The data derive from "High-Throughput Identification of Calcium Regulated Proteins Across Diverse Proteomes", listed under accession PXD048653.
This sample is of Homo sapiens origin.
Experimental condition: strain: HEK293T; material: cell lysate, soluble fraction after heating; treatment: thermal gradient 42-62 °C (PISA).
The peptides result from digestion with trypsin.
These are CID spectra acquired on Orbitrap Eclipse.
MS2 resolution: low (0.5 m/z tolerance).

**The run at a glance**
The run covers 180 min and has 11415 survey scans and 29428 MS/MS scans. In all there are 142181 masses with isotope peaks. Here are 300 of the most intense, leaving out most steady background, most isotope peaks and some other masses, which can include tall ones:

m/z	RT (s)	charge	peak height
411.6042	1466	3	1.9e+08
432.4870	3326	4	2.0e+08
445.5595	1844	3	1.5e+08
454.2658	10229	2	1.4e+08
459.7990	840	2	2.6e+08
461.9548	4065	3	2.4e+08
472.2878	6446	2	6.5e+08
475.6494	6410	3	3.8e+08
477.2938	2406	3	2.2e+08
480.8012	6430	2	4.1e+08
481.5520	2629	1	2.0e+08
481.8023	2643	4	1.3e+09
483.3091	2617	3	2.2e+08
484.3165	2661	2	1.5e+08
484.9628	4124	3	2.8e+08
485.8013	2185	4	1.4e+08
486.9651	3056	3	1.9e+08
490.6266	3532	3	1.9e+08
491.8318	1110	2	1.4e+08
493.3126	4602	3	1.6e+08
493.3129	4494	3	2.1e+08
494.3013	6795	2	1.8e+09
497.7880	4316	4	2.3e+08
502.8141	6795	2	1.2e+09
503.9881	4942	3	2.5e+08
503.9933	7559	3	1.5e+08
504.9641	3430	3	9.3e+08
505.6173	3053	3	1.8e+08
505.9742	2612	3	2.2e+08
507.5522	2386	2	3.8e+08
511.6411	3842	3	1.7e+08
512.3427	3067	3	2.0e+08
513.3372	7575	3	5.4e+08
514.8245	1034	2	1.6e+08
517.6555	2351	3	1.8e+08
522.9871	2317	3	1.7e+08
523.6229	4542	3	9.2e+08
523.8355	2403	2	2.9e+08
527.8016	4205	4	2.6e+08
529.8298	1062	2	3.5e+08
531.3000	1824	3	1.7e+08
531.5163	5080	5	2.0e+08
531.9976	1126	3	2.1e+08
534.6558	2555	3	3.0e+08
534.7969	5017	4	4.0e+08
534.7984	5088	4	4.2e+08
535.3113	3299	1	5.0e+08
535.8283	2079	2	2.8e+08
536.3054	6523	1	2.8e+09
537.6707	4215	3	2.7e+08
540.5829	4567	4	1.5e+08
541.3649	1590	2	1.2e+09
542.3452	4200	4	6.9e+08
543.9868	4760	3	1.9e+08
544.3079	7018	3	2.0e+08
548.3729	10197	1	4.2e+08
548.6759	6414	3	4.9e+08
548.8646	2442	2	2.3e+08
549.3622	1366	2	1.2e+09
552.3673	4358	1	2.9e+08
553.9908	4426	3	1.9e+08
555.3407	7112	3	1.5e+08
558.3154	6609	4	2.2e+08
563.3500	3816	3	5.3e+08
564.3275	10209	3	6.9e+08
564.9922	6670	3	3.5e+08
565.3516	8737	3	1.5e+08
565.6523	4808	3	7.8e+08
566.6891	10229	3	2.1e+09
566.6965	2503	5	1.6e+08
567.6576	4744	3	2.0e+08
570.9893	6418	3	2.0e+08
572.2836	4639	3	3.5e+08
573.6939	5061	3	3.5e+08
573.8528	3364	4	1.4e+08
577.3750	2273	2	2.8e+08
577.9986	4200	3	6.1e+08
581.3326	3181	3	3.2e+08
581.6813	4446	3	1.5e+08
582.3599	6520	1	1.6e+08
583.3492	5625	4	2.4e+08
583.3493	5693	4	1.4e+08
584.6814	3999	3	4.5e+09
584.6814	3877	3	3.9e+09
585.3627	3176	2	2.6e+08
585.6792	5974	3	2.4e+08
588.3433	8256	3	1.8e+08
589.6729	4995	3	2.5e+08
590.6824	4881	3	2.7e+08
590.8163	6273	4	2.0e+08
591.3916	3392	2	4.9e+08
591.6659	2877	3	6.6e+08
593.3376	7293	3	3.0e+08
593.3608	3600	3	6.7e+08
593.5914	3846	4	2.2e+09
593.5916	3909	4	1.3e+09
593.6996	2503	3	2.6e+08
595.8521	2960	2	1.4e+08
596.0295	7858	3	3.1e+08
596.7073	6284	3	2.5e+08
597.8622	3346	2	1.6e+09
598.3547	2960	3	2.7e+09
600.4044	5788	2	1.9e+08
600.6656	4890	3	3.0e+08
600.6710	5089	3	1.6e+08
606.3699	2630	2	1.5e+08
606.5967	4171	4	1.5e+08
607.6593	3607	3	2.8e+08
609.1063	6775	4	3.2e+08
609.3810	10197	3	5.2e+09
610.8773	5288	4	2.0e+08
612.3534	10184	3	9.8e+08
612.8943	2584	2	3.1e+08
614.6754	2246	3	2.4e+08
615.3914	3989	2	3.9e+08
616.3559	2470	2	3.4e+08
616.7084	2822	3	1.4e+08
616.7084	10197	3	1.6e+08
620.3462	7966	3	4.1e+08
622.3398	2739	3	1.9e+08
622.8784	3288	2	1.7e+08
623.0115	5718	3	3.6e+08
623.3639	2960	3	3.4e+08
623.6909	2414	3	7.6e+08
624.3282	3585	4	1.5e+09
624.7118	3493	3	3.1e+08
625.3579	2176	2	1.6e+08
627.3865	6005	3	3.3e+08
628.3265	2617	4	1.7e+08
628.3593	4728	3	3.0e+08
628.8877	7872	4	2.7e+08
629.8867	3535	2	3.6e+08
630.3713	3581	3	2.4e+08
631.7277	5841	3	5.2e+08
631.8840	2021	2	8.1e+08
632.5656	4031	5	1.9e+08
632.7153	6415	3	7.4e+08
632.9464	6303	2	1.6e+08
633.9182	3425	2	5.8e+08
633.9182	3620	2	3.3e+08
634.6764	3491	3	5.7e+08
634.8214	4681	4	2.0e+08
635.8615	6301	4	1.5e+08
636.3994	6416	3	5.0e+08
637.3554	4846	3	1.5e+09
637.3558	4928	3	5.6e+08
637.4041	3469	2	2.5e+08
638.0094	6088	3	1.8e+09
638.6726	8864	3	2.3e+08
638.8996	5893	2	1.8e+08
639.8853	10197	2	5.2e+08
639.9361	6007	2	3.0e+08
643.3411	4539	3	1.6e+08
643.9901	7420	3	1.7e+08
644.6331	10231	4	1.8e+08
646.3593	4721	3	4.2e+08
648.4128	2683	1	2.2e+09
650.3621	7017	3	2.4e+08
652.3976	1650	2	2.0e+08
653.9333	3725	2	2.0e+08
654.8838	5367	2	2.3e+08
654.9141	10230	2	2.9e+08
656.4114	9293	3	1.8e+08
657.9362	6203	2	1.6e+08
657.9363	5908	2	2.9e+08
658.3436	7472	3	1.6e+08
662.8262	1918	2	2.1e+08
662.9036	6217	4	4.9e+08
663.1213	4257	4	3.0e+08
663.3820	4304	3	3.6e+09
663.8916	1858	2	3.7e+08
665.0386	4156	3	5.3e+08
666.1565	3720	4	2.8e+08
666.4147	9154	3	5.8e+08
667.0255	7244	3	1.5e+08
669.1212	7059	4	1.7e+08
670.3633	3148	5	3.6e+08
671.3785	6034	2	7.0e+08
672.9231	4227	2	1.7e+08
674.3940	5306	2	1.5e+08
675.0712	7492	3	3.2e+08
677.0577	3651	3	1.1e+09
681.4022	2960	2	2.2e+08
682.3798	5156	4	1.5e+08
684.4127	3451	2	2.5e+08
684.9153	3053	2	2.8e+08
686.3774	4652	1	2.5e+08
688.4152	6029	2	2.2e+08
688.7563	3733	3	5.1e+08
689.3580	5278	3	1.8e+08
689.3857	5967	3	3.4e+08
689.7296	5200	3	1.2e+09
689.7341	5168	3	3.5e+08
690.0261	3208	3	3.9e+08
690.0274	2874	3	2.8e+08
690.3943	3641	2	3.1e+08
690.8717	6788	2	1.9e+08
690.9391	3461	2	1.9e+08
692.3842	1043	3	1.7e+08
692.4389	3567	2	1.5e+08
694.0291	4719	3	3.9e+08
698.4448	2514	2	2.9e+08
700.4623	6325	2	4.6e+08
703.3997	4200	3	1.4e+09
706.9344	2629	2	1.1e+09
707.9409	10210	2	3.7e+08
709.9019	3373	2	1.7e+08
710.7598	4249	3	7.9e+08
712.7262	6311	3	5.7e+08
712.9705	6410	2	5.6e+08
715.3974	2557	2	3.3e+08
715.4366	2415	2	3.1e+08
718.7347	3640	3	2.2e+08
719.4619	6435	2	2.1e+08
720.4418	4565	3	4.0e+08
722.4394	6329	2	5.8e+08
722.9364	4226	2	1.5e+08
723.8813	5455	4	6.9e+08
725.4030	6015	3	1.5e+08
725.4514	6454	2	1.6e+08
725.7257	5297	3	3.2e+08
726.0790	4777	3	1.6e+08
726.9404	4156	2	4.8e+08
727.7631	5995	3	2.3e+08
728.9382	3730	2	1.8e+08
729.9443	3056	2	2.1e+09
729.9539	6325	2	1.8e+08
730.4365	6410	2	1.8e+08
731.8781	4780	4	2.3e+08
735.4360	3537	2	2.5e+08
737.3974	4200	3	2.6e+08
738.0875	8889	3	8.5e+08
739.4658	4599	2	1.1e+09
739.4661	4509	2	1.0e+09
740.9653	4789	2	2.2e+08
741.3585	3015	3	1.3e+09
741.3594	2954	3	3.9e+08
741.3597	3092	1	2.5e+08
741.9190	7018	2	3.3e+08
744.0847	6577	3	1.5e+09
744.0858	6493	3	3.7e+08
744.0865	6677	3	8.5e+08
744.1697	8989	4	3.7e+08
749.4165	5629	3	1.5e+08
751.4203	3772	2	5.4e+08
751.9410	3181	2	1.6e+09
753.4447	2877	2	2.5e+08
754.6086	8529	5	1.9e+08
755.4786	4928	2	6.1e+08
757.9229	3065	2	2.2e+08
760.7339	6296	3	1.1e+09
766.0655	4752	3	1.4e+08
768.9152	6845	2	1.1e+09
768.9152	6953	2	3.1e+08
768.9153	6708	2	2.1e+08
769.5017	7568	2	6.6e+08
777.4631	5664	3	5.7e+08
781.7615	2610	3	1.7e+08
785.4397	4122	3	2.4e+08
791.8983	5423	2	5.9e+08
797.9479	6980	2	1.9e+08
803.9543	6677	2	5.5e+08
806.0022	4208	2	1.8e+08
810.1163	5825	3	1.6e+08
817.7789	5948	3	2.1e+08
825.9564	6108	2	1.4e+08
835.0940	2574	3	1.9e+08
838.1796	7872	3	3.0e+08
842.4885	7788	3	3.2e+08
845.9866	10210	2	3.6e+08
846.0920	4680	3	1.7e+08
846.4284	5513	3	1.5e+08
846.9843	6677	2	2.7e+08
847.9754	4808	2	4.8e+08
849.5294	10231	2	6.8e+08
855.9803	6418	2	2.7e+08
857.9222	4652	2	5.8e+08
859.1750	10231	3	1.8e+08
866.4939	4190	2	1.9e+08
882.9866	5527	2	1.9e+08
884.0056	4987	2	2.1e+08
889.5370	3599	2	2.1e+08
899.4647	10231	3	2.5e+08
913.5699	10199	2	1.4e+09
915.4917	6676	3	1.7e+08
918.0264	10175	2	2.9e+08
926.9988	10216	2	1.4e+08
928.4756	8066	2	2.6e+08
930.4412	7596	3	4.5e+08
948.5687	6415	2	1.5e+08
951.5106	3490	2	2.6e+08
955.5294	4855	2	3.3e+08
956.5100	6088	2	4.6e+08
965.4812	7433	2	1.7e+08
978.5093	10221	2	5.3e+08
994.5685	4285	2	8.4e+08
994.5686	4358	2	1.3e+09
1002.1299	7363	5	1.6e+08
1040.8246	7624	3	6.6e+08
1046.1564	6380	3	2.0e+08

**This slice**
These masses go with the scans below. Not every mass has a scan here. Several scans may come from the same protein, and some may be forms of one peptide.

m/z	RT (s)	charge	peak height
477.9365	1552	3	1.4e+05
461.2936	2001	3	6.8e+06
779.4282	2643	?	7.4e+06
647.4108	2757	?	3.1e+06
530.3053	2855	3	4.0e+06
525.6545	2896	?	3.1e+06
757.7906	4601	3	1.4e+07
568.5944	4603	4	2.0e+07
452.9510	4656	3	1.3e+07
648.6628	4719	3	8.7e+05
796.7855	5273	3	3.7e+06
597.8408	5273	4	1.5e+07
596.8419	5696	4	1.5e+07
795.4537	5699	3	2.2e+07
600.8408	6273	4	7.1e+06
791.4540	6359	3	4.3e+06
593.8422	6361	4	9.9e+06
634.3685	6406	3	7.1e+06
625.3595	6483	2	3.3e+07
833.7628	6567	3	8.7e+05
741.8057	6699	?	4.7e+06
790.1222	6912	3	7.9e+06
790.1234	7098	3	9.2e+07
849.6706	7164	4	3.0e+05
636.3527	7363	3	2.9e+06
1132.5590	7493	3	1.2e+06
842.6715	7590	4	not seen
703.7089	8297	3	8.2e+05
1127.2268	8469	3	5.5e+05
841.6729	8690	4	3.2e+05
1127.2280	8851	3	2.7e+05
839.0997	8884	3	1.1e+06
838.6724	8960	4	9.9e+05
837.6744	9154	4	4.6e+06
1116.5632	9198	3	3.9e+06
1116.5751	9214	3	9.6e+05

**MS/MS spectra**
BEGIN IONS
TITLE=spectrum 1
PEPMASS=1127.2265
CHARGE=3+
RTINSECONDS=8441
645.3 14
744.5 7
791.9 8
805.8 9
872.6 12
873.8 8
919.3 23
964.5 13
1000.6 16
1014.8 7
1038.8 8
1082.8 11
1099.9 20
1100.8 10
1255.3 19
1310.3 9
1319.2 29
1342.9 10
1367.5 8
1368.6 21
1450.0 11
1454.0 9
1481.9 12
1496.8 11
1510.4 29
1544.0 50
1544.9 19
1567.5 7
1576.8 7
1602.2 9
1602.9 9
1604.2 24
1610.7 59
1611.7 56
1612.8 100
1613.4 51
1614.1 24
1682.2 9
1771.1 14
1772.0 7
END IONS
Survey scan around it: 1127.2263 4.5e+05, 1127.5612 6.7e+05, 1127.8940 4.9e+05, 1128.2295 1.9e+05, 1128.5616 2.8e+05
Leading candidate: [+304.2071]-GGPEVQQVPAGERPLW[+31.9898]FIC[+57.0215]SGMGTQWR (unlikely, 35%)
Assignments: b5 = 744.5 | b13²⁺ = 805.8 | b6 = 872.6 | b7 = 1000.6 | y9 = 1082.8 | b8 = 1099.9 | b8+i = 1100.8 | y11 = 1342.9 | b22²⁺ = 1367.5 | y23²⁺ = 1368.6 | b12 = 1454.0 | y14 = 1771.1 | y14+i = 1772.0

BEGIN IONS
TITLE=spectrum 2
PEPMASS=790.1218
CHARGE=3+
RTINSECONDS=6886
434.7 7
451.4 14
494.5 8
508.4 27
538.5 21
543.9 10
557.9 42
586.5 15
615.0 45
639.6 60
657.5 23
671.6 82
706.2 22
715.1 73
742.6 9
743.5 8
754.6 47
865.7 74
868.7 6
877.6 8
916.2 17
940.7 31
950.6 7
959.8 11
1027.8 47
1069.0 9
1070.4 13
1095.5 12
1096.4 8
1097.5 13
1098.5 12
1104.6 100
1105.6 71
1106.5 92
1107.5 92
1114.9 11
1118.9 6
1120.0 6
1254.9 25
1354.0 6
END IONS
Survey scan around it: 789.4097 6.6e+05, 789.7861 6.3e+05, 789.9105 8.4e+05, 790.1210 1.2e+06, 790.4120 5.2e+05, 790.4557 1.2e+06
Leading candidate: [+304.2071]-K[+304.2071]MFVGGLSWDTSK[+304.2071] (confident, 99%)
Assignments: y1 = 451.4 | b3²⁺ = 508.4 | y2 = 538.5 | b4²⁺ = 557.9 | b5²⁺ = 586.5 | b6²⁺ = 615.0 | y3 = 639.6 | b7²⁺ = 671.6 | b8-H2O²⁺ = 706.2 | b8²⁺ = 715.1 | y4 = 754.6 | b10²⁺ = 865.7 | b2 = 868.7 | b11²⁺ = 916.2 | y5 = 940.7 | b12-H2O²⁺ = 950.6 | b12²⁺ = 959.8 | y6 = 1027.8 | b4 = 1114.9 | y9 = 1254.9 | y10 = 1354.0

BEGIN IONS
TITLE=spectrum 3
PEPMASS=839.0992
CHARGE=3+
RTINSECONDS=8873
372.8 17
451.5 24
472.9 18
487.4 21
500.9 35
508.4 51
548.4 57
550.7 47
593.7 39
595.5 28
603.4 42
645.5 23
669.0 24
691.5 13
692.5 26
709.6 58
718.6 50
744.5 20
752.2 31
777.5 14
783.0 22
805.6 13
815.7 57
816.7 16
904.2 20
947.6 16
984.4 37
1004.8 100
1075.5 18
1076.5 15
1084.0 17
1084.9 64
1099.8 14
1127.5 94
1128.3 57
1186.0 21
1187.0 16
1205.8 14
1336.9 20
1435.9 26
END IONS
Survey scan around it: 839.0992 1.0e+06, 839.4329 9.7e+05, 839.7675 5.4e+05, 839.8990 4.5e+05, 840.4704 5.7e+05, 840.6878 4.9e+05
Leading candidate: [+304.2071]-AGTGEGGLEEMVEELNSGK[+304.2071] (confident, 99%)
Assignments: y1 = 451.5 | y2 = 508.4 | y3 = 595.5 | b10²⁺ = 603.4 | b11²⁺ = 669.0 | y4-H2O = 691.5 | y4-NH3 or a5 = 692.5 | y4 = 709.6 | b12²⁺ = 718.6 | b6 = 777.5 | b13²⁺ = 783.0 | y5-NH3 = 805.6 | b15²⁺ = 904.2 | b8 = 947.6 | b17²⁺ = 1004.8 | b10 = 1205.8 | b11 = 1336.9 | b12 = 1435.9

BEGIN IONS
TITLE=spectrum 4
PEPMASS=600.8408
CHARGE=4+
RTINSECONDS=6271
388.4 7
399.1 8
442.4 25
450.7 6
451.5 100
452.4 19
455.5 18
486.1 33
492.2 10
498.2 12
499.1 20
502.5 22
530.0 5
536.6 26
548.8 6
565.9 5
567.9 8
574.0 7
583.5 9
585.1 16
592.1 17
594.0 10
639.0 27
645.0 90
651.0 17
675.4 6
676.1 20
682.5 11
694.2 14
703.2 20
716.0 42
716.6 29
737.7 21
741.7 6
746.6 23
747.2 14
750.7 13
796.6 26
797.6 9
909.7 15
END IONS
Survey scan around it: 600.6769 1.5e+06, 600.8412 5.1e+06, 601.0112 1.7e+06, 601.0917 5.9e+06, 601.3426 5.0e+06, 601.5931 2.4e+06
Leading candidate: [+304.2071]-MFVGGLSW[+31.9898]DTSK[+304.2071]K[+304.2071] (probable, 90%)
Assignments: y1 = 451.5 | y1+i = 452.4 | b6²⁺ = 455.5 | y3²⁺ = 486.1 | b7²⁺ = 499.1 | y4²⁺ = 536.6 | y10³⁺ = 574.0 | b2 = 583.5 | y5²⁺ = 594.0 | b3 = 682.5 | y6²⁺ = 703.2 | b10²⁺ = 716.0 | y7²⁺ = 746.6 | b11-H2O²⁺ = 750.7 | b5 = 796.6 | b5+i = 797.6 | b6 or y11²⁺ = 909.7

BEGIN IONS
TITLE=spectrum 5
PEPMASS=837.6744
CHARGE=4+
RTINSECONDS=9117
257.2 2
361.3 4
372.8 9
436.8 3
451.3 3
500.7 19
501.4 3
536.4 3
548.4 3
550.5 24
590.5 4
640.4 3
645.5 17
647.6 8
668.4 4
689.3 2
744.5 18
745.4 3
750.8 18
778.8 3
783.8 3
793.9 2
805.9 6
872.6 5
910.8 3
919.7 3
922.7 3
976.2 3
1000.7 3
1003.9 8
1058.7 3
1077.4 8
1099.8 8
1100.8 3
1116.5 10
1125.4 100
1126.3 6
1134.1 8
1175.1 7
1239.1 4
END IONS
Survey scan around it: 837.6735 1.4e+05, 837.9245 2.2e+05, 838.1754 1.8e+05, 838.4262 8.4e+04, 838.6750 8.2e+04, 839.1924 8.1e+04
Leading candidate: [+304.2071]-GGPEVQQVPAGERPLWFIC[+57.0215]SGMGTQWR (confident, 99%)
Assignments: y2 = 361.3 | b5²⁺ = 372.8 | b8²⁺ = 550.5 | y4 = 590.5 | b4 = 645.5 | y5 = 647.6 | b5 = 744.5 | b5+i = 745.4 | y19³⁺ = 750.8 | b6 = 872.6 | b15²⁺ = 910.8 | y8 = 922.7 | b7 = 1000.7 | b16²⁺ = 1003.9 | b8 = 1099.8 | b8+i = 1100.8 | y19-H2O²⁺ or y19-NH3²⁺ = 1116.5 | y19²⁺ = 1125.4 | b18²⁺ = 1134.1

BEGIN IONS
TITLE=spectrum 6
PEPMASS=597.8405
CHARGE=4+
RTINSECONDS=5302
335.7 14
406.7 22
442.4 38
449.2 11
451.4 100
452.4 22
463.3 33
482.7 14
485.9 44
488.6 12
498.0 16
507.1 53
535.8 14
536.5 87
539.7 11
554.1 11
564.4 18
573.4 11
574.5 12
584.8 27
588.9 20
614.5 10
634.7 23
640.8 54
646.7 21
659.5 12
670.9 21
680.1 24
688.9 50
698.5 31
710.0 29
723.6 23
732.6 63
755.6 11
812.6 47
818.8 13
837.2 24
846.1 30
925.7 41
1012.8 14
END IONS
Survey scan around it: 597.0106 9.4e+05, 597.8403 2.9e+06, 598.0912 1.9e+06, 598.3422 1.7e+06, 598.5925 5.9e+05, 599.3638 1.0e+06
Relative to scan 4, this peptide measures about 12.00 Da lighter. Recurring here: that scan's y1, y3²⁺ and y4²⁺. Moved by the same mass, divided by the ion's charge: that scan's b10²⁺ to 710.0.
Leading candidate: [+304.2071]-M[+15.9949]FVGGLSW[+3.9949]DTSK[+304.2071]K[+304.2071] (probable, 90%)
Assignments: y2²⁺ = 442.4 | y1 = 451.4 | b6²⁺ = 463.3 | y3²⁺ = 485.9 | b7-H2O²⁺ = 498.0 | b7²⁺ = 507.1 | y4²⁺ = 536.5 | y12³⁺ = 646.7 | b9²⁺ = 659.5 | y6-H2O²⁺ = 680.1 | y6²⁺ = 688.9 | b3 = 698.5 | b10²⁺ = 710.0 | y7-H2O²⁺ = 723.6 | y7²⁺ = 732.6 | b4 = 755.6 | b5 = 812.6 | y10-H2O²⁺ = 837.2 | y10²⁺ = 846.1 | b6 = 925.7 | b7 = 1012.8

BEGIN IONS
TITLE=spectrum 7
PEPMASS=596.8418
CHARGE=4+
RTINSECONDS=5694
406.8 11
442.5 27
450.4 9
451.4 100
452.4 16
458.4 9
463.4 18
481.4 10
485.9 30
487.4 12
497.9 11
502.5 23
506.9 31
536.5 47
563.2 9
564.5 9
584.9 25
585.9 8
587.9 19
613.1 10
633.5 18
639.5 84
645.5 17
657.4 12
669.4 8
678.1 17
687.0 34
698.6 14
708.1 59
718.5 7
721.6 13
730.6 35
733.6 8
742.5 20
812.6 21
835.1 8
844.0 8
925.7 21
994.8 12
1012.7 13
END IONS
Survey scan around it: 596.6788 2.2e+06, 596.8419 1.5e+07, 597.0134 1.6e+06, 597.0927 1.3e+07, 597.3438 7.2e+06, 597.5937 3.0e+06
Against scan 6, this peptide measures about 3.99 Da lighter. Recurring here: scan 6's b5, b6, b6²⁺, b7, b7²⁺, y1, y2²⁺ and y4²⁺. Moved by the same mass, divided by the ion's charge: that scan's b9²⁺ to 657.4, b10²⁺ to 708.1, y6²⁺ to 687.0, y7²⁺ to 730.6, y10²⁺ to 844.0.
Leading candidate: [+304.2071]-M[+15.9949]FVGGLSWDTSK[+304.2071]K[+304.2071] (confident, 99%)
Assignments: y2²⁺ = 442.5 | y1 = 451.4 | b6²⁺ = 463.4 | b7-H2O²⁺ = 497.9 | b7²⁺ = 506.9 | y4²⁺ = 536.5 | b9²⁺ = 657.4 | y6²⁺ = 687.0 | b3 = 698.6 | b10²⁺ = 708.1 | y7²⁺ = 730.6 | b11-H2O²⁺ = 742.5 | b5 = 812.6 | y10-H2O²⁺ = 835.1 | y10²⁺ = 844.0 | b6 = 925.7 | b7 = 1012.7

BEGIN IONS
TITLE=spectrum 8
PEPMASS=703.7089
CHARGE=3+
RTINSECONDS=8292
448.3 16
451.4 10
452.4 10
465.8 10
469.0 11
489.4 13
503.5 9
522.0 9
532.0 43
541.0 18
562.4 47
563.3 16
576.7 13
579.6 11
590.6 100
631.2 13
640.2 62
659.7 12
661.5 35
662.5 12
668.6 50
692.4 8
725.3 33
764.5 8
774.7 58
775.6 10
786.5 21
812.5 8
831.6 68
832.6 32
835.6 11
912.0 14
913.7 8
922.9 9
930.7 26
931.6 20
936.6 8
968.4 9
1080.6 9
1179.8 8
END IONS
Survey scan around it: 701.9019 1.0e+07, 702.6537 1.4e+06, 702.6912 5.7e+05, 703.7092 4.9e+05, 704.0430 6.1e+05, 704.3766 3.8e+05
Leading candidate: [+304.2071]-AIN[+0.9840]C[+57.0215]ATSGVVGLVNC[+57.0215]LR (probable, 95%)
Assignments: y3 = 448.3 | y8²⁺ = 465.8 | b6²⁺ = 469.0 | b2 = 489.4 | b8-H2O²⁺ = 532.0 | b8²⁺ = 541.0 | y4 = 562.4 | y4+i = 563.3 | b9²⁺ = 590.6 | b10-H2O²⁺ = 631.2 | b10²⁺ = 640.2 | b11-H2O²⁺ = 659.7 | y5 = 661.5 | y5+i = 662.5 | b11²⁺ = 668.6 | b12²⁺ = 725.3 | b4 = 764.5 | b13²⁺ or y6 = 774.7 | y7 or b14²⁺ = 831.6 | b5 = 835.6 | y8 = 930.7 | y8+i = 931.6 | b6 = 936.6 | b16²⁺ = 968.4 | b8 = 1080.6 | b9 = 1179.8

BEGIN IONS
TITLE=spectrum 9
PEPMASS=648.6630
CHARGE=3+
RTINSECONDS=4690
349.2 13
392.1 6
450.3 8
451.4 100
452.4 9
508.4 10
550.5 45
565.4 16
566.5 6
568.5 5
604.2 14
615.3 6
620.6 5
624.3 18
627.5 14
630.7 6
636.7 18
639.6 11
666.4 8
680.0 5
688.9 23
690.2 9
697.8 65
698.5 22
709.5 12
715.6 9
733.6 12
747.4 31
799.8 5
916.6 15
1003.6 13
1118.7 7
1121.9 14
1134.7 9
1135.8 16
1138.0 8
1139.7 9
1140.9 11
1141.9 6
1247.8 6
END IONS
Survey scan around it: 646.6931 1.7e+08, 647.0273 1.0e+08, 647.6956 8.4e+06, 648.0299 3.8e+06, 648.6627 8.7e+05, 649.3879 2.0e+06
Leading candidate: [+304.2071]-YMVW[+31.9898]SDEM[+15.9949]VK[+304.2071] (likely, 75%); [+304.2071]-YM[+31.9898]VWSDEM[+15.9949]VK[+304.2071] (unlikely, 10%)
The site of the modification is ambiguous.
Assignments for the first candidate: y1 = 451.4 | y1+i = 452.4 | y2 = 550.5 | y7²⁺ or b7²⁺ = 624.3 | b8-H2O²⁺ = 688.9 | b8²⁺ = 697.8 | b3 = 698.5 | b9²⁺ = 747.4 | b4 = 916.6 | b5 = 1003.6 | b6 = 1118.7 | b7 = 1247.8

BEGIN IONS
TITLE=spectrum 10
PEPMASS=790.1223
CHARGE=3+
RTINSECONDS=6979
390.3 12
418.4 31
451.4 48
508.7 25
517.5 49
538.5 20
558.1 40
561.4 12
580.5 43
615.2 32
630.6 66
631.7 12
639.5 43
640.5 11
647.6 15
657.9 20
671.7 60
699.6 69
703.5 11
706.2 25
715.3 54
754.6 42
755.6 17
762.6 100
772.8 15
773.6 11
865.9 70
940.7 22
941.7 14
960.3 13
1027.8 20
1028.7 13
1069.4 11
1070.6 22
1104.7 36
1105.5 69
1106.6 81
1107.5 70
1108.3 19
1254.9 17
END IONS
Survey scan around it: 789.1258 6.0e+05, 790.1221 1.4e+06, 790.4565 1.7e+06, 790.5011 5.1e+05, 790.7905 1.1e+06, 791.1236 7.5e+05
The same precursor as scan 2, but 2 min later. Recurring here: scan 2's b10²⁺, y1, y2, y3, y4, y5, y6 and y9.
Leading candidate: [+304.2071]-K[+304.2071]MFVGGLSWDTSK[+304.2071] (confident, 99%)
Assignments: y1 = 451.4 | b3²⁺ = 508.7 | y2 = 538.5 | b4²⁺ = 558.1 | b6²⁺ = 615.2 | y3 = 639.5 | y3+i = 640.5 | b7²⁺ = 671.7 | b8-H2O²⁺ = 706.2 | b8²⁺ = 715.3 | y4 = 754.6 | y4+i = 755.6 | b10²⁺ = 865.9 | y5 = 940.7 | y5+i = 941.7 | y6 = 1027.8 | y6+i = 1028.7 | y9 = 1254.9

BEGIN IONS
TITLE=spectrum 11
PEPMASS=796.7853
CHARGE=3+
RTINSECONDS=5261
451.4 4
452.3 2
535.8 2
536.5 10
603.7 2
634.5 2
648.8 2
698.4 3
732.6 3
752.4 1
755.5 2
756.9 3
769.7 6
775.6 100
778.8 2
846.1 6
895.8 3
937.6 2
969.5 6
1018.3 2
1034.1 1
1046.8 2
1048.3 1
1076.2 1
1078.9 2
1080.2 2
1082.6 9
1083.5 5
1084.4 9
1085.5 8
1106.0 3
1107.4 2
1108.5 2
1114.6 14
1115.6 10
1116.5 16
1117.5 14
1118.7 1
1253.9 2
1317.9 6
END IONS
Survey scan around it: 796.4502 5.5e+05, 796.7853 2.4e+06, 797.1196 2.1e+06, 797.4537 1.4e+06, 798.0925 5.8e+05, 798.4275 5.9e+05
Leading candidate: [+304.2071]-M[+15.9949]FVGGLSW[+3.9949]DTSK[+304.2071]K[+304.2071] (unlikely, 35%)
Assignments: y1 = 451.4 | y4²⁺ = 536.5 | b3 = 698.4 | y7²⁺ = 732.6 | b4 = 755.5 | y10²⁺ = 846.1 | y11²⁺ = 895.8 | b9 = 1317.9

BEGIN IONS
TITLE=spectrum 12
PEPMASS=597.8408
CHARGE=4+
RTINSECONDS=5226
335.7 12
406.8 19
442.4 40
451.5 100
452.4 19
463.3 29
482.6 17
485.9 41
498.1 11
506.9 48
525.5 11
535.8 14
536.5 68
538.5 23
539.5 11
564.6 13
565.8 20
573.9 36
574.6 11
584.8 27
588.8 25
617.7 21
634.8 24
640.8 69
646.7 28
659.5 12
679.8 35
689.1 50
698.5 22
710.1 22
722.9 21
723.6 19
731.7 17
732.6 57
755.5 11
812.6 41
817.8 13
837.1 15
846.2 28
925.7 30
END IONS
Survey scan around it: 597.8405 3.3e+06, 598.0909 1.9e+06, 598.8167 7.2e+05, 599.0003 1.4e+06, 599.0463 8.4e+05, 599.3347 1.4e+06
Same precursor as scan 6. Shared peaks include that scan's y1, y2²⁺, y3²⁺, y4²⁺, y6²⁺, y7²⁺, y10²⁺ and y12³⁺.
Leading candidate: [+304.2071]-M[+15.9949]FVGGLSW[+3.9949]DTSK[+304.2071]K[+304.2071] (probable, 85%)
Assignments: y2²⁺ = 442.4 | y1 = 451.5 | y3²⁺ = 485.9 | b7²⁺ = 506.9 | y4²⁺ = 536.5 | y12³⁺ = 646.7 | b9²⁺ = 659.5 | y6²⁺ = 689.1 | b3 = 698.5 | b10²⁺ = 710.1 | y7²⁺ = 732.6 | b4 = 755.5 | b5 = 812.6 | y9²⁺ = 817.8 | y10²⁺ = 846.2 | b6 = 925.7

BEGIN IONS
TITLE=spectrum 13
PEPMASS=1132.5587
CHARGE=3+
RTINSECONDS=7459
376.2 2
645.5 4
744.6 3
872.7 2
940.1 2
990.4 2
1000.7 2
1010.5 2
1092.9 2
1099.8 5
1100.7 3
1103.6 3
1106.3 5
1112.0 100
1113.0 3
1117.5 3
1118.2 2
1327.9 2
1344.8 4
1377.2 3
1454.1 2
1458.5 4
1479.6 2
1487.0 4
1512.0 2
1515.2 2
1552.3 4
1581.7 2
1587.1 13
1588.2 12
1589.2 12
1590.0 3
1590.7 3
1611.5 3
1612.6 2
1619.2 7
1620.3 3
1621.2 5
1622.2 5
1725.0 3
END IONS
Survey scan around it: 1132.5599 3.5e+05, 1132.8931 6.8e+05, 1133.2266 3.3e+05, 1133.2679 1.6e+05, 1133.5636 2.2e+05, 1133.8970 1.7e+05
Leading candidate: [+304.2071]-GGPEVQQVPAGERPLW[+31.9898]FIC[+57.0215]SGM[+15.9949]GTQWR (unlikely, 20%); [+304.2071]-GGPEVQQVPAGERPLWFIC[+57.0215]SGM[+15.9949]GTQW[+31.9898]R (unlikely, 15%)
The site of the modification is ambiguous.
Assignments for the first candidate: b4 = 645.5 | b5 = 744.6 | b6 = 872.7 | b7 = 1000.7 | b8 = 1099.8 | b26²⁺ = 1611.5

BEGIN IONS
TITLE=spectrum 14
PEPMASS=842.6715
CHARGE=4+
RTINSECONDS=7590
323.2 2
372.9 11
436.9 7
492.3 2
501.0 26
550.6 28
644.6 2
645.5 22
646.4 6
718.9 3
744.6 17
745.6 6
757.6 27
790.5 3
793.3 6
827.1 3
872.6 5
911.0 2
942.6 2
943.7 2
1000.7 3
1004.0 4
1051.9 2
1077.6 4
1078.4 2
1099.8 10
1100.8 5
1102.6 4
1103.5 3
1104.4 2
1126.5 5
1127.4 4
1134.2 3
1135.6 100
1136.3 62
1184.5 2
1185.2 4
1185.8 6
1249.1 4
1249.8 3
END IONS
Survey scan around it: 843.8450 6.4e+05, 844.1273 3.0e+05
Leading candidate: [+304.2071]-GGPEVQQVPAGERPLWFIC[+57.0215]SGM[+15.9949]GTQW[+3.9949]R (unlikely, 30%)
Assignments: b5²⁺ = 372.9 | b7²⁺ = 501.0 | b8²⁺ = 550.6 | b4 = 645.5 | b4+i = 646.4 | b5 = 744.6 | b5+i = 745.6 | b6 = 872.6 | y8 = 942.6 | b7 = 1000.7 | b8 = 1099.8 | b8+i = 1100.8 | y9 = 1102.6 | y9+i = 1103.5 | b10-H2O = 1249.8

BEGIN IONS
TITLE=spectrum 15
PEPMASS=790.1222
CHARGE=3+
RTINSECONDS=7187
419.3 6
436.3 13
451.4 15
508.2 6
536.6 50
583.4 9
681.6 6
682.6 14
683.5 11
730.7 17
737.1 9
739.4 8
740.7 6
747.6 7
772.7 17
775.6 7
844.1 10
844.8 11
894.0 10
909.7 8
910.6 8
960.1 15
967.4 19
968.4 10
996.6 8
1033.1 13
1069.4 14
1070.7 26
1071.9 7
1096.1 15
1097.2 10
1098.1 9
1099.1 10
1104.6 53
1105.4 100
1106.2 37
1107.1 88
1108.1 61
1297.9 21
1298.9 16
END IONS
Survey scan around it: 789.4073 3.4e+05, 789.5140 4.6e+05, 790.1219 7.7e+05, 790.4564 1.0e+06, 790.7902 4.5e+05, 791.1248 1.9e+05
Compared with scan 7, the neutral mass is about 15.99 Da lighter. Shared peaks include that scan's y1, y4²⁺, y7²⁺ and y10²⁺. Moved by the same mass: scan 7's b3 to 682.6, b6 to 909.7, b7 to 996.6.
Leading candidate: [+304.2071]-MFVGGLSWDTSK[+304.2071]K[+304.2071] (confident, 99%)
Assignments: b1 = 436.3 | y1 = 451.4 | y4²⁺ = 536.6 | b2 = 583.4 | b3 = 682.6 | y7²⁺ = 730.7 | b4 = 739.4 | y10²⁺ = 844.1 | y11²⁺ = 894.0 | b6 = 909.7 | y12²⁺ = 967.4 | b7 = 996.6 | b9 = 1297.9 | b9+i = 1298.9

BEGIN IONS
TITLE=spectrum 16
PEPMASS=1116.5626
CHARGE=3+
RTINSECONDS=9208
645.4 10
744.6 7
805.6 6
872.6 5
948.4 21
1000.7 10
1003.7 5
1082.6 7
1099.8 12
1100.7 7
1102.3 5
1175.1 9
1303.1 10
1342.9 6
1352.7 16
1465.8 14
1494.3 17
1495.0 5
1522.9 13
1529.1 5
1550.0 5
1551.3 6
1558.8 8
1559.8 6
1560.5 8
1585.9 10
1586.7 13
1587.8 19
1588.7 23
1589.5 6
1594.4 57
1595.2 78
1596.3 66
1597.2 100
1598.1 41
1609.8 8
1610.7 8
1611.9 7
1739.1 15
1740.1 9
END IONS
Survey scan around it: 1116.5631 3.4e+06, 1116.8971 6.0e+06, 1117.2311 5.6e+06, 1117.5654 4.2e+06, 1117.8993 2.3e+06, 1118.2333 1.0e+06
Same neutral mass as scan 5, at another charge, but 2 min later. The peaks in common include that scan's b4, b5, b6, b7 and b8.
Leading candidate: [+304.2071]-GGPEVQQVPAGERPLWFIC[+57.0215]SGMGTQWR (probable, 90%)
Assignments: b4 = 645.4 | b5 = 744.6 | b13²⁺ = 805.6 | b6 = 872.6 | y15²⁺ = 948.4 | b7 = 1000.7 | y9 = 1082.6 | b8 = 1099.8 | b8+i = 1100.7 | y20²⁺ = 1175.1 | y22²⁺ = 1303.1 | b26²⁺ = 1587.8 | y14 = 1739.1 | y14+i = 1740.1

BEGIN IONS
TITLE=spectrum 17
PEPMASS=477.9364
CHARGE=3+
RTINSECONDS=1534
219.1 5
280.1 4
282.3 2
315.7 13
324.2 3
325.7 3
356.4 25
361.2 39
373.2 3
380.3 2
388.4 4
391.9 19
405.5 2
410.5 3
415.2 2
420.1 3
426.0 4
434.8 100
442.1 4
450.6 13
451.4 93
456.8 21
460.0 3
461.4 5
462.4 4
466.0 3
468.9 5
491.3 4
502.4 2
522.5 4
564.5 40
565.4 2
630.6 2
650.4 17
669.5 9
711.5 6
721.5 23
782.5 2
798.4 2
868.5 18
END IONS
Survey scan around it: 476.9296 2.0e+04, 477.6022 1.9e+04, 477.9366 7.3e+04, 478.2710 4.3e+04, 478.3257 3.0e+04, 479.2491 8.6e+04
Leading candidate: [+304.2071]-NAC[+57.0215]AM[+15.9949]LK[+304.2071] (probable, 95%)
Assignments: y3²⁺ = 356.4 | b4²⁺ = 361.2 | y4²⁺ = 391.9 | b5²⁺ = 434.8 | y1 = 451.4 | y2 = 564.5 | y2+i = 565.4 | b3 = 650.4 | y3 = 711.5 | b4 = 721.5 | y4 = 782.5 | b5 = 868.5

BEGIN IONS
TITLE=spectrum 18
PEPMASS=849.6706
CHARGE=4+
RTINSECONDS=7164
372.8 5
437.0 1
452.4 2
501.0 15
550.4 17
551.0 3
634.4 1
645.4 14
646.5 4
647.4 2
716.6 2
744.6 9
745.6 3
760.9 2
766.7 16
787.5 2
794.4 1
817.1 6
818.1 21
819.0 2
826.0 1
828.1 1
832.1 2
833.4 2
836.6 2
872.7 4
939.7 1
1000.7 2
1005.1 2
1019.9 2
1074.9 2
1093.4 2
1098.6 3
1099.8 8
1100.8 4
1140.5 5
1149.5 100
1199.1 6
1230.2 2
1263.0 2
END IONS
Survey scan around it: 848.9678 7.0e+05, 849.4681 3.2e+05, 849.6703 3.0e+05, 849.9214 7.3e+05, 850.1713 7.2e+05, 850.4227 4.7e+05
Leading candidate: [+304.2071]-GGPEVQQVPAGERPLW[+31.9898]FIC[+57.0215]SGM[+15.9949]GTQWR (unlikely, 35%)
Assignments: b5²⁺ = 372.8 | b7²⁺ = 501.0 | b4 = 645.4 | b4+i = 646.5 | b5 = 744.6 | b5+i = 745.6 | y19³⁺ = 766.7 | b6 = 872.7 | b7 = 1000.7 | b17²⁺ = 1093.4 | y9 = 1098.6 | b8 = 1099.8 | y21²⁺ = 1263.0

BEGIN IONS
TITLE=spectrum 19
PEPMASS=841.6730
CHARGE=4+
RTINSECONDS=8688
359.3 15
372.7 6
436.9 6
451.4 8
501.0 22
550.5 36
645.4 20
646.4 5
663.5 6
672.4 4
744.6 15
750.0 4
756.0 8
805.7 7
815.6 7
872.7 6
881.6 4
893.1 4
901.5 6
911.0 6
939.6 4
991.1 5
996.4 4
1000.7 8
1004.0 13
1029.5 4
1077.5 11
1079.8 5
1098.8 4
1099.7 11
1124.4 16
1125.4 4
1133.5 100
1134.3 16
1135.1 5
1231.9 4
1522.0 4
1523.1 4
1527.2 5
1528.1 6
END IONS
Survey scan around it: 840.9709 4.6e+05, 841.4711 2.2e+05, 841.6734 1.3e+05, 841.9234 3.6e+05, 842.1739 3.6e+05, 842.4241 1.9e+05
Relative to scan 5, the neutral mass is about 15.99 Da heavier. Recurring here: scan 5's b4, b5, b6, b7, b8, b8²⁺ and b16²⁺. Shifted by that mass, divided by the ion's charge: that scan's y19²⁺ to 1133.5, y19³⁺ to 756.0.
Leading candidate: [+304.2071]-GGPEVQQVPAGERPLWFIC[+57.0215]SGM[+15.9949]GTQWR (probable, 85%); [+304.2071]-GGPEVQQVPAGERPLWFIC[+57.0215]SGMGTQW[+15.9949]R (unlikely, 5%)
The site of the modification is ambiguous.
Assignments for the first candidate: b6²⁺ = 436.9 | b7²⁺ = 501.0 | b8²⁺ = 550.5 | b4 = 645.4 | b4+i = 646.4 | b5 = 744.6 | y19³⁺ = 756.0 | b13²⁺ = 805.7 | b6 = 872.7 | b7 = 1000.7 | b16²⁺ = 1004.0 | b17²⁺ = 1077.5 | b8 = 1099.7 | y19-H2O²⁺ = 1124.4 | y19²⁺ = 1133.5

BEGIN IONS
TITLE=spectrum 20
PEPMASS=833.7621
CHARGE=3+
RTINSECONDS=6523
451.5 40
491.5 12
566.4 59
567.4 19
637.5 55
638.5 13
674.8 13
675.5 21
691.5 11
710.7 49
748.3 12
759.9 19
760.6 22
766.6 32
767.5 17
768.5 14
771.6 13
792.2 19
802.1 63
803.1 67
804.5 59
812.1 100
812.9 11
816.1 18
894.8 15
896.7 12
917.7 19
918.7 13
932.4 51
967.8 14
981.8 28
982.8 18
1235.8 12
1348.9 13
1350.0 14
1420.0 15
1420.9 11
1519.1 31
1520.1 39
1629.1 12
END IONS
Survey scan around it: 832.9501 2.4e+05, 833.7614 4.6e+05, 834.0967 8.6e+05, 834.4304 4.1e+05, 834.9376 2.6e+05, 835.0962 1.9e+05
Leading candidate: VVYGGGAAEISC[+57.0215]ALAVSQEADK[+304.2071] (confident, 99%)
Assignments: y1 = 451.5 | y6²⁺ = 491.5 | y2 = 566.4 | y2+i = 567.4 | y3 = 637.5 | y3+i = 638.5 | b14²⁺ = 674.8 | b8 = 675.5 | b15²⁺ = 710.7 | b16²⁺ = 759.9 | y4 = 766.6 | y4+i = 767.5 | y12²⁺ = 792.2 | b9 = 804.5 | y5 = 894.8 | b10 = 917.7 | b10+i = 918.7 | b19²⁺ = 932.4 | b20²⁺ = 967.8 | y6 = 981.8 | y6+i = 982.8 | b13 = 1235.8 | b14 = 1348.9 | b14+i = 1350.0 | b15 = 1420.0 | b15+i = 1420.9 | b16 = 1519.1

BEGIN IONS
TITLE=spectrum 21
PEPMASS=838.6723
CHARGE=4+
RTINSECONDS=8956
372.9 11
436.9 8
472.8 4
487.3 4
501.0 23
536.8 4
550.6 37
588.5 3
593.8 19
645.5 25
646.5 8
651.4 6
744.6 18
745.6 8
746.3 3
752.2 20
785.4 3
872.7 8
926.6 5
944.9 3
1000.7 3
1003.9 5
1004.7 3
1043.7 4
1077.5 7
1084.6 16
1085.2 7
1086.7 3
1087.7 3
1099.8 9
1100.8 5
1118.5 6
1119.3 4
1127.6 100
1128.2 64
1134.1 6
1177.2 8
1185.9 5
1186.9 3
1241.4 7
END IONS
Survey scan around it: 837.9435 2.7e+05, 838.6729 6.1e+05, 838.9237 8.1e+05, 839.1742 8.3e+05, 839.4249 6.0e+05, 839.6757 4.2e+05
Leading candidate: [+304.2071]-GGPEVQQVPAGERPLWFIC[+57.0215]SGMGTQW[+3.9949]R (unlikely, 35%)
Assignments: b5²⁺ = 372.9 | b6²⁺ = 436.9 | b7²⁺ = 501.0 | b8²⁺ = 550.6 | b4 = 645.5 | b4+i = 646.5 | y5 = 651.4 | b5 = 744.6 | b5+i = 745.6 | y19³⁺ = 752.2 | b6 = 872.7 | y8 = 926.6 | b7 = 1000.7 | b16²⁺ = 1003.9 | b17²⁺ = 1077.5 | y9 = 1086.7 | b8 = 1099.8 | b8+i = 1100.8 | b18²⁺ = 1134.1

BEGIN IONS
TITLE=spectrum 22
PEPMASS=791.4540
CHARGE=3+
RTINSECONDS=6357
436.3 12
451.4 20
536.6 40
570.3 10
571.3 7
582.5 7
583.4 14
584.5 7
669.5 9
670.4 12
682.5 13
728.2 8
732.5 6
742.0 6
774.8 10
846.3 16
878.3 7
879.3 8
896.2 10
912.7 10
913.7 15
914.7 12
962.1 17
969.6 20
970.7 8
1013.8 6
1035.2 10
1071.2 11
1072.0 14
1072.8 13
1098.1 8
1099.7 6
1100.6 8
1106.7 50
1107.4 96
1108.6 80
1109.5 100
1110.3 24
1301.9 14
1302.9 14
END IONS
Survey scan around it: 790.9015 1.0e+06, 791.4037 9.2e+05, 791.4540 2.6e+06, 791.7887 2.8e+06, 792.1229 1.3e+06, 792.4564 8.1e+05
Compared with scan 15, this peptide measures about 4.00 Da heavier. Recurring here: scan 15's b1, b2, b3, y1 and y4²⁺. Shifted by that mass, divided by the ion's charge: that scan's b9 to 1301.9, y7²⁺ to 732.5, y10²⁺ to 846.3.
Leading candidate: [+304.2071]-MFVGGLSW[+3.9949]DTSK[+304.2071]K[+304.2071] (likely, 80%)
Assignments: b1 = 436.3 | y1 = 451.4 | y4²⁺ = 536.6 | b2 = 583.4 | b2+i = 584.5 | b3 = 682.5 | y7²⁺ = 732.5 | y10²⁺ = 846.3 | y4 = 1072.0 | b9 = 1301.9

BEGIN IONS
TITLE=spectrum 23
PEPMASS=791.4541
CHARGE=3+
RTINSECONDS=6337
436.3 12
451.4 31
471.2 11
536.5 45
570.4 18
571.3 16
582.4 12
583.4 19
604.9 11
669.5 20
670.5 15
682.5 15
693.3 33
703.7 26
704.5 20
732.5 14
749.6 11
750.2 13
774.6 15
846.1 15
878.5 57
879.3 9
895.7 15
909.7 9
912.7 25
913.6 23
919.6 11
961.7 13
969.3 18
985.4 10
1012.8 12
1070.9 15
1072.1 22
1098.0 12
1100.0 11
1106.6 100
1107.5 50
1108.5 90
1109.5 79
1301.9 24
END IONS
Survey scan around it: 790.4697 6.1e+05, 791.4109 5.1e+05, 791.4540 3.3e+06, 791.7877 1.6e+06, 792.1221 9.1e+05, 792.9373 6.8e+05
Against scan 15, the neutral mass is about 4.00 Da heavier. Recurring here: scan 15's b1, b2, b3, b6, y1 and y4²⁺. Shifted by that mass, divided by the ion's charge: that scan's y7²⁺ to 732.5, y10²⁺ to 846.1, y11²⁺ to 895.7, y12²⁺ to 969.3.
Leading candidate: [+304.2071]-MFVGGLSW[+3.9949]DTSK[+304.2071]K[+304.2071] (probable, 85%)
Assignments: b1 = 436.3 | y1 = 451.4 | y4²⁺ = 536.5 | b2 = 583.4 | b3 = 682.5 | b10-H2O²⁺ = 693.3 | y7²⁺ = 732.5 | y10²⁺ = 846.1 | y11²⁺ = 895.7 | b6 = 909.7 | b12²⁺ = 961.7 | y12²⁺ = 969.3

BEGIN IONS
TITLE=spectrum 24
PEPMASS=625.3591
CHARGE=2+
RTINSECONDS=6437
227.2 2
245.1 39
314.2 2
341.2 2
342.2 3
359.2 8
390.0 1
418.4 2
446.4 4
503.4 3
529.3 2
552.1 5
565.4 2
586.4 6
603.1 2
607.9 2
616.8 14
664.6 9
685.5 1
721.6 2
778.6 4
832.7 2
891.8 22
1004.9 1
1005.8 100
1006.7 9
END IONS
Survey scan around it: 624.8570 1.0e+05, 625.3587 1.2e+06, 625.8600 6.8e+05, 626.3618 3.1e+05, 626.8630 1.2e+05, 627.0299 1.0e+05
Leading candidate: [+304.2071]-IFVGGLNPE (confident, 99%)
Assignments: y2-H2O = 227.2 | y2 = 245.1 | y3-NH3 = 342.2 | y3 = 359.2 | b2 = 565.4 | y6 = 586.4 | parent-H2O²⁺ = 616.8 | b3 = 664.6 | b4 = 721.6 | b5 = 778.6 | b6 = 891.8 | b7 = 1005.8 | b7+i = 1006.7

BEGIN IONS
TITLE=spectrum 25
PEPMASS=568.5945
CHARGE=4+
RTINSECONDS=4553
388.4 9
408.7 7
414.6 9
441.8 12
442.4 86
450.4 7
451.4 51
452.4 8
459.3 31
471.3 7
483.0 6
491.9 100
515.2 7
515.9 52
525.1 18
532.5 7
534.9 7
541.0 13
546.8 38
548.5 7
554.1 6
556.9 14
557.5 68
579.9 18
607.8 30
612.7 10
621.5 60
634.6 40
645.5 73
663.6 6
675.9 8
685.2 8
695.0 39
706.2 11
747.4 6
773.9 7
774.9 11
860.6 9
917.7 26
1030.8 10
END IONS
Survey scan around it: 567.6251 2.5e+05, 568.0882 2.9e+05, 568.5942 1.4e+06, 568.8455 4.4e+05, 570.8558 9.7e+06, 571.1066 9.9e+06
Leading candidate: [+304.2071]-EVTPEGLQMVK[+304.2071]K[+304.2071] (confident, 99%)
Assignments: y2²⁺ = 442.4 | b6-H2O²⁺ = 450.4 | y1 = 451.4 | y1+i = 452.4 | b6²⁺ = 459.3 | y3²⁺ = 491.9 | b7²⁺ = 515.9 | y9³⁺ = 546.8 | y4²⁺ = 557.5 | y5²⁺ = 621.5 | b3 = 634.6 | b9²⁺ = 645.5 | b10²⁺ = 695.0 | b5 = 860.6 | b6 = 917.7 | b7 = 1030.8

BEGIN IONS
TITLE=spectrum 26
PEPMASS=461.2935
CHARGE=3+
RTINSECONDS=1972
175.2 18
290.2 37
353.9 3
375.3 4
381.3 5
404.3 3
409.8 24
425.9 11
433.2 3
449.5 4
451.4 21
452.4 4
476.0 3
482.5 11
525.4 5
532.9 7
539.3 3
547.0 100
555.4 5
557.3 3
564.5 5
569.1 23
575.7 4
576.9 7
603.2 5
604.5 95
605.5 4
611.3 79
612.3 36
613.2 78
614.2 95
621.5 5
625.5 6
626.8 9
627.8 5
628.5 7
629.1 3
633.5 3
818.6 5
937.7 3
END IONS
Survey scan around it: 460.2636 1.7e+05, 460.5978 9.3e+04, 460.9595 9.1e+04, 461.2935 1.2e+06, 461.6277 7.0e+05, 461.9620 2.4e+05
Leading candidate: [+304.2071]-VTQQGLK[+304.2071] (likely, 80%)
Assignments: y4²⁺ = 375.3 | b4²⁺ = 381.3 | b1 = 404.3 | b5²⁺ = 409.8 | y1 = 451.4 | y1+i = 452.4 | y2 = 564.5 | y3-NH3 = 604.5 | y3 = 621.5 | b3 = 633.5 | b5 = 818.6

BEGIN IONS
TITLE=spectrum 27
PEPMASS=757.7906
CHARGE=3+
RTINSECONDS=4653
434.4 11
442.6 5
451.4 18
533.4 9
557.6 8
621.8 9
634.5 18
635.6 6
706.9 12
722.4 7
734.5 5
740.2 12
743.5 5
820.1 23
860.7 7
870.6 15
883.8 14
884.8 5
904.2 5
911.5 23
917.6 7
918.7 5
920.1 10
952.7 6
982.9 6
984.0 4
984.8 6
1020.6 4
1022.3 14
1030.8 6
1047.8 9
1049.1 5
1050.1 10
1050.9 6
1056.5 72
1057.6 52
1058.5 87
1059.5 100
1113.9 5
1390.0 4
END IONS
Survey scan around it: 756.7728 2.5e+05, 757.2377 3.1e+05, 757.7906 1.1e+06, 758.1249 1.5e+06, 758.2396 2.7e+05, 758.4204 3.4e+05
Same neutral mass as scan 25, at another charge, but 2 min later. Shared peaks include that scan's b3, b5, b6, b7, y1, y2²⁺, y4²⁺ and y5²⁺.
Leading candidate: [+304.2071]-EVTPEGLQMVK[+304.2071]K[+304.2071] (confident, 99%)
Assignments: b1 = 434.4 | y2²⁺ = 442.6 | y1 = 451.4 | b2 = 533.4 | y4²⁺ = 557.6 | y5²⁺ = 621.8 | b3 = 634.5 | b3+i = 635.6 | y7²⁺ = 706.9 | b5 = 860.7 | y2 = 883.8 | y2+i = 884.8 | b6 = 917.6 | y3 = 982.9 | y3+i = 984.0 | b7 = 1030.8 | y4 = 1113.9

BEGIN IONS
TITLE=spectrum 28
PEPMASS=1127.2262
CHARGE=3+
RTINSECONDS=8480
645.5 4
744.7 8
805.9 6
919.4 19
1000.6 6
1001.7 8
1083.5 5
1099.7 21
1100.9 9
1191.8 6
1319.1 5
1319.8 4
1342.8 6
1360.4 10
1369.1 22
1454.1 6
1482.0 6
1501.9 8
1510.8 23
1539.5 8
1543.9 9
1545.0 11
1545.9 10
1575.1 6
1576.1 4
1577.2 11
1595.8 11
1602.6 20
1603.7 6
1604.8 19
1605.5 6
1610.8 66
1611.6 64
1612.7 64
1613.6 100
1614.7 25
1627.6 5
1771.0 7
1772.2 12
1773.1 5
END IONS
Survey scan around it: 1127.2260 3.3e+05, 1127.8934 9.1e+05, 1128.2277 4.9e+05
Leading candidate: [+304.2071]-GGPEVQQVPAGERPLW[+31.9898]FIC[+57.0215]SGMGTQWR (unlikely, 30%); [+304.2071]-GGPEVQQVPAGERPLWFIC[+57.0215]SGMGTQW[+31.9898]R (unlikely, 5%)
The site of the modification is ambiguous.
Assignments for the first candidate: b4 = 645.5 | b5 = 744.7 | b13²⁺ = 805.9 | b7 = 1000.6 | b8 = 1099.7 | b8+i = 1100.9 | y11 = 1342.8 | b12 = 1454.1 | y12-NH3 = 1543.9 | y14 = 1771.0

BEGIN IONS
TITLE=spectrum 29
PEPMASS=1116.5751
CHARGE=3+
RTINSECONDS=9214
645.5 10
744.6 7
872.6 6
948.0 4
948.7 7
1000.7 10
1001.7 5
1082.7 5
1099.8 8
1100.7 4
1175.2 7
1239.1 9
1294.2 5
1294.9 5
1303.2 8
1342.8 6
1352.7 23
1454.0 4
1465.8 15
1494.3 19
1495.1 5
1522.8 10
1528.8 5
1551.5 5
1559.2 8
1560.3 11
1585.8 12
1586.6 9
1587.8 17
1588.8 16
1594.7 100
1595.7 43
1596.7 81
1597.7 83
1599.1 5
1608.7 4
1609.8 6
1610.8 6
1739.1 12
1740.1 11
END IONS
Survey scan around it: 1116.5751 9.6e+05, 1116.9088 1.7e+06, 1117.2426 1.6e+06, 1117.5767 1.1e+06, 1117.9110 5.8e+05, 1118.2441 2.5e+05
The same neutral mass as scan 5, in a different charge state, but 2 min later. The peaks in common include that scan's b4, b5, b6, b7 and b8.
Leading candidate: [+304.2071]-GGPEVQQVPAGERPLWFIC[+57.0215]SGMGTQWR (likely, 75%)
Assignments: b4 = 645.5 | b5 = 744.6 | b6 = 872.6 | y15²⁺ = 948.0 | b7 = 1000.7 | b7+i = 1001.7 | b8 = 1099.8 | b8+i = 1100.7 | y21²⁺ = 1239.1 | b12 = 1454.0 | y12 = 1528.8 | y14 = 1739.1 | y14+i = 1740.1

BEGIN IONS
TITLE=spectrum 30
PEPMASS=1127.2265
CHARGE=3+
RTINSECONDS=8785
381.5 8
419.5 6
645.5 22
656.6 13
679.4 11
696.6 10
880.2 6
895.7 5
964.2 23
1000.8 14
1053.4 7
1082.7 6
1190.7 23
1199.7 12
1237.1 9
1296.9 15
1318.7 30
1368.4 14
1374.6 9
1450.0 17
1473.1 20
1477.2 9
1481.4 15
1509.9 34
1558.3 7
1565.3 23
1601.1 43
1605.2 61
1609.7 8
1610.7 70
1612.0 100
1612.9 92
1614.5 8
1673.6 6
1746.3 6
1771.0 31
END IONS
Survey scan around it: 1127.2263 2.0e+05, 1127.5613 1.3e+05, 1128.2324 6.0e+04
Leading candidate: [+304.2071]-GGPEVQQVPAGERPLWFIC[+57.0215]SGMGTQW[+31.9898]R (unlikely, 30%)
Assignments: b2 = 419.5 | b4 = 645.5 | y5 = 679.4 | y15²⁺ = 964.2 | b7 = 1000.8 | b8-NH3 = 1082.7 | y20²⁺ = 1190.7 | a11 = 1296.9 | y22²⁺ = 1318.7 | y23²⁺ = 1368.4 | y11 = 1374.6 | y25²⁺ = 1481.4 | y26²⁺ = 1509.9 | y14 = 1771.0

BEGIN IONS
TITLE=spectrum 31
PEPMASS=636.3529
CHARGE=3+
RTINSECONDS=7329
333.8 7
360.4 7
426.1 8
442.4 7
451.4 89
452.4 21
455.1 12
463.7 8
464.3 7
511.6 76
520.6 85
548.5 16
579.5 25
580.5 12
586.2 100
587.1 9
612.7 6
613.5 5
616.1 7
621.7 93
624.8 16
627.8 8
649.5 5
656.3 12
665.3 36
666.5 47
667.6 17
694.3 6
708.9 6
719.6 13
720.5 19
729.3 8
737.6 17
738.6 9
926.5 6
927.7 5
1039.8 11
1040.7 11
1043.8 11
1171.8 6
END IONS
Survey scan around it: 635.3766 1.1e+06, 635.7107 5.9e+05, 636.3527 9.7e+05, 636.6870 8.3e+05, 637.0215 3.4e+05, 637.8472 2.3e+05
Leading candidate: [+304.2071]-DYLETLMASQK[+304.2071] (confident, 99%)
Assignments: y3²⁺ = 333.8 | y5-H2O²⁺ = 426.1 | y1 = 451.4 | y1+i = 452.4 | b5-H2O²⁺ = 455.1 | b5²⁺ = 463.7 | b6-H2O²⁺ = 511.6 | b6²⁺ = 520.6 | y2 = 579.5 | y2+i = 580.5 | b7²⁺ = 586.2 | b8-H2O²⁺ = 612.7 | b8²⁺ = 621.7 | y3-NH3 = 649.5 | b9²⁺ = 665.3 | y3 = 666.5 | y3+i = 667.6 | y4-H2O = 719.6 | b10²⁺ = 729.3 | y4 = 737.6 | y4+i = 738.6 | b5 = 926.5 | b6 = 1039.8

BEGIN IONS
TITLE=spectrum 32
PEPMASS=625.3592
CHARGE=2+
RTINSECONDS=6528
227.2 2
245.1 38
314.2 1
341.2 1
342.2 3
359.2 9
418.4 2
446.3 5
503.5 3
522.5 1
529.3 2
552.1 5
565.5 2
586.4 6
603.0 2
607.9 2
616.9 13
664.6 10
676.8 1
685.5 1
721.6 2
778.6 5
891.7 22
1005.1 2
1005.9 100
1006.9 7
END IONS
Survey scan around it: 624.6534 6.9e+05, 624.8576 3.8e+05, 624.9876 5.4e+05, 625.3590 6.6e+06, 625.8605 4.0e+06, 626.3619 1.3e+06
The same precursor as scan 24, but 2 min later. Shared peaks include scan 24's b3, b4, b5, b6, b7, y2, y3 and y6.
Leading candidate: [+304.2071]-IFVGGLNPE (confident, 99%)
Assignments: y2 = 245.1 | y3-NH3 = 342.2 | y3 = 359.2 | b1 = 418.4 | b2 = 565.5 | y6 = 586.4 | b3 = 664.6 | b4 = 721.6 | b5 = 778.6 | b6 = 891.7 | b7 = 1005.9 | b7+i = 1006.9

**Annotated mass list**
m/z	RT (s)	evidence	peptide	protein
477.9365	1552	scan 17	[+304.2071]-NAC[+57.0215]AM[+15.9949]LK[+304.2071]	POFUT1
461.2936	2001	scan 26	[+304.2071]-VTQQGLK[+304.2071] (uncertain)	FASN, if the peptide is right
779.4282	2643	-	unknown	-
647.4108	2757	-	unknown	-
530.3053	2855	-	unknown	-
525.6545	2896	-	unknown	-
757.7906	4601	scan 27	[+304.2071]-EVTPEGLQMVK[+304.2071]K[+304.2071]	PAICS
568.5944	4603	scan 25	[+304.2071]-EVTPEGLQMVK[+304.2071]K[+304.2071]	PAICS
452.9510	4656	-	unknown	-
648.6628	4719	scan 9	[+304.2071]-YMVW[+31.9898]SDEM[+15.9949]VK[+304.2071] (site uncertain)	POFUT1
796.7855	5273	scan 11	[+304.2071]-M[+15.9949]FVGGLSW[+3.9949]DTSK[+304.2071]K[+304.2071] (only a guess)	HNRNPAB (or a close relative), if the peptide is right
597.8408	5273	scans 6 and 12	[+304.2071]-M[+15.9949]FVGGLSW[+3.9949]DTSK[+304.2071]K[+304.2071]	HNRNPAB (or a close relative)
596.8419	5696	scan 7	[+304.2071]-M[+15.9949]FVGGLSWDTSK[+304.2071]K[+304.2071]	HNRNPAB (or a close relative)
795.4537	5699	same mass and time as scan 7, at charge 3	[+304.2071]-M[+15.9949]FVGGLSWDTSK[+304.2071]K[+304.2071]	HNRNPAB (or a close relative)
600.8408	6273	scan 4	[+304.2071]-MFVGGLSW[+31.9898]DTSK[+304.2071]K[+304.2071]	HNRNPAB (or a close relative)
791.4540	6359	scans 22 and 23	[+304.2071]-MFVGGLSW[+3.9949]DTSK[+304.2071]K[+304.2071]	HNRNPAB (or a close relative)
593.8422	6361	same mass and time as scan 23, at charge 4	[+304.2071]-MFVGGLSW[+3.9949]DTSK[+304.2071]K[+304.2071]	HNRNPAB (or a close relative)
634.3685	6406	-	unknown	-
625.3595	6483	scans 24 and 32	[+304.2071]-IFVGGLNPE	HNRNPAB (or a close relative)
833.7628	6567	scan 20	VVYGGGAAEISC[+57.0215]ALAVSQEADK[+304.2071]	CCT5
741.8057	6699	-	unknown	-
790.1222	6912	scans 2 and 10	[+304.2071]-K[+304.2071]MFVGGLSWDTSK[+304.2071]	HNRNPAB (or a close relative)
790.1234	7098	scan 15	[+304.2071]-MFVGGLSWDTSK[+304.2071]K[+304.2071]	HNRNPAB (or a close relative)
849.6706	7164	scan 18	[+304.2071]-GGPEVQQVPAGERPLW[+31.9898]FIC[+57.0215]SGM[+15.9949]GTQWR (only a guess)	FASN, if the peptide is right
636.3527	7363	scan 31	[+304.2071]-DYLETLMASQK[+304.2071]	DUS3L
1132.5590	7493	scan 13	[+304.2071]-GGPEVQQVPAGERPLW[+31.9898]FIC[+57.0215]SGM[+15.9949]GTQWR (only a guess)	FASN, if the peptide is right
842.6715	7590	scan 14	[+304.2071]-GGPEVQQVPAGERPLWFIC[+57.0215]SGM[+15.9949]GTQW[+3.9949]R (only a guess)	FASN, if the peptide is right
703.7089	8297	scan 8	[+304.2071]-AIN[+0.9840]C[+57.0215]ATSGVVGLVNC[+57.0215]LR	FASN
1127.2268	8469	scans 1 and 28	[+304.2071]-GGPEVQQVPAGERPLW[+31.9898]FIC[+57.0215]SGMGTQWR (only a guess)	FASN, if the peptide is right
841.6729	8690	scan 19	[+304.2071]-GGPEVQQVPAGERPLWFIC[+57.0215]SGM[+15.9949]GTQWR (site uncertain)	FASN
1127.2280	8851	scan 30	[+304.2071]-GGPEVQQVPAGERPLWFIC[+57.0215]SGMGTQW[+31.9898]R (only a guess)	FASN, if the peptide is right
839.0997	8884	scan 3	[+304.2071]-AGTGEGGLEEMVEELNSGK[+304.2071]	DBNL
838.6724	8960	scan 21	[+304.2071]-GGPEVQQVPAGERPLWFIC[+57.0215]SGMGTQW[+3.9949]R (only a guess)	FASN, if the peptide is right
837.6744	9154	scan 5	[+304.2071]-GGPEVQQVPAGERPLWFIC[+57.0215]SGMGTQWR	FASN
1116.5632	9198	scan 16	[+304.2071]-GGPEVQQVPAGERPLWFIC[+57.0215]SGMGTQWR	FASN
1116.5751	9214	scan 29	[+304.2071]-GGPEVQQVPAGERPLWFIC[+57.0215]SGMGTQWR (uncertain)	FASN, if the peptide is right

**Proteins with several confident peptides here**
- Scans 2, 4, 6, 7, 10, 12, 15, 23, 24 and 32: 3 peptides of Isoform 2 of Heterogeneous nuclear ribonucleoprotein A/B (HNRNPAB, Q99729-2). These scans cover residues 71-84 and 156-164 of its 332 residues. Each could also come from a close relative. Scans 11 and 22 may belong here too.
- Scans 5, 8, 16 and 19: 2 peptides of Fatty acid synthase (FASN, P49327). These scans cover residues 478-504 and 1445-1461 of its 2511 residues. Scans 1, 13, 14, 18, 21, 26, 28, 29 and 30 may belong here too.
- Scans 9 and 17: 2 peptides of GDP-fucose protein O-fucosyltransferase 1 (POFUT1, Q9H488). These scans cover residues 211-220 and 247-253 of its 388 residues.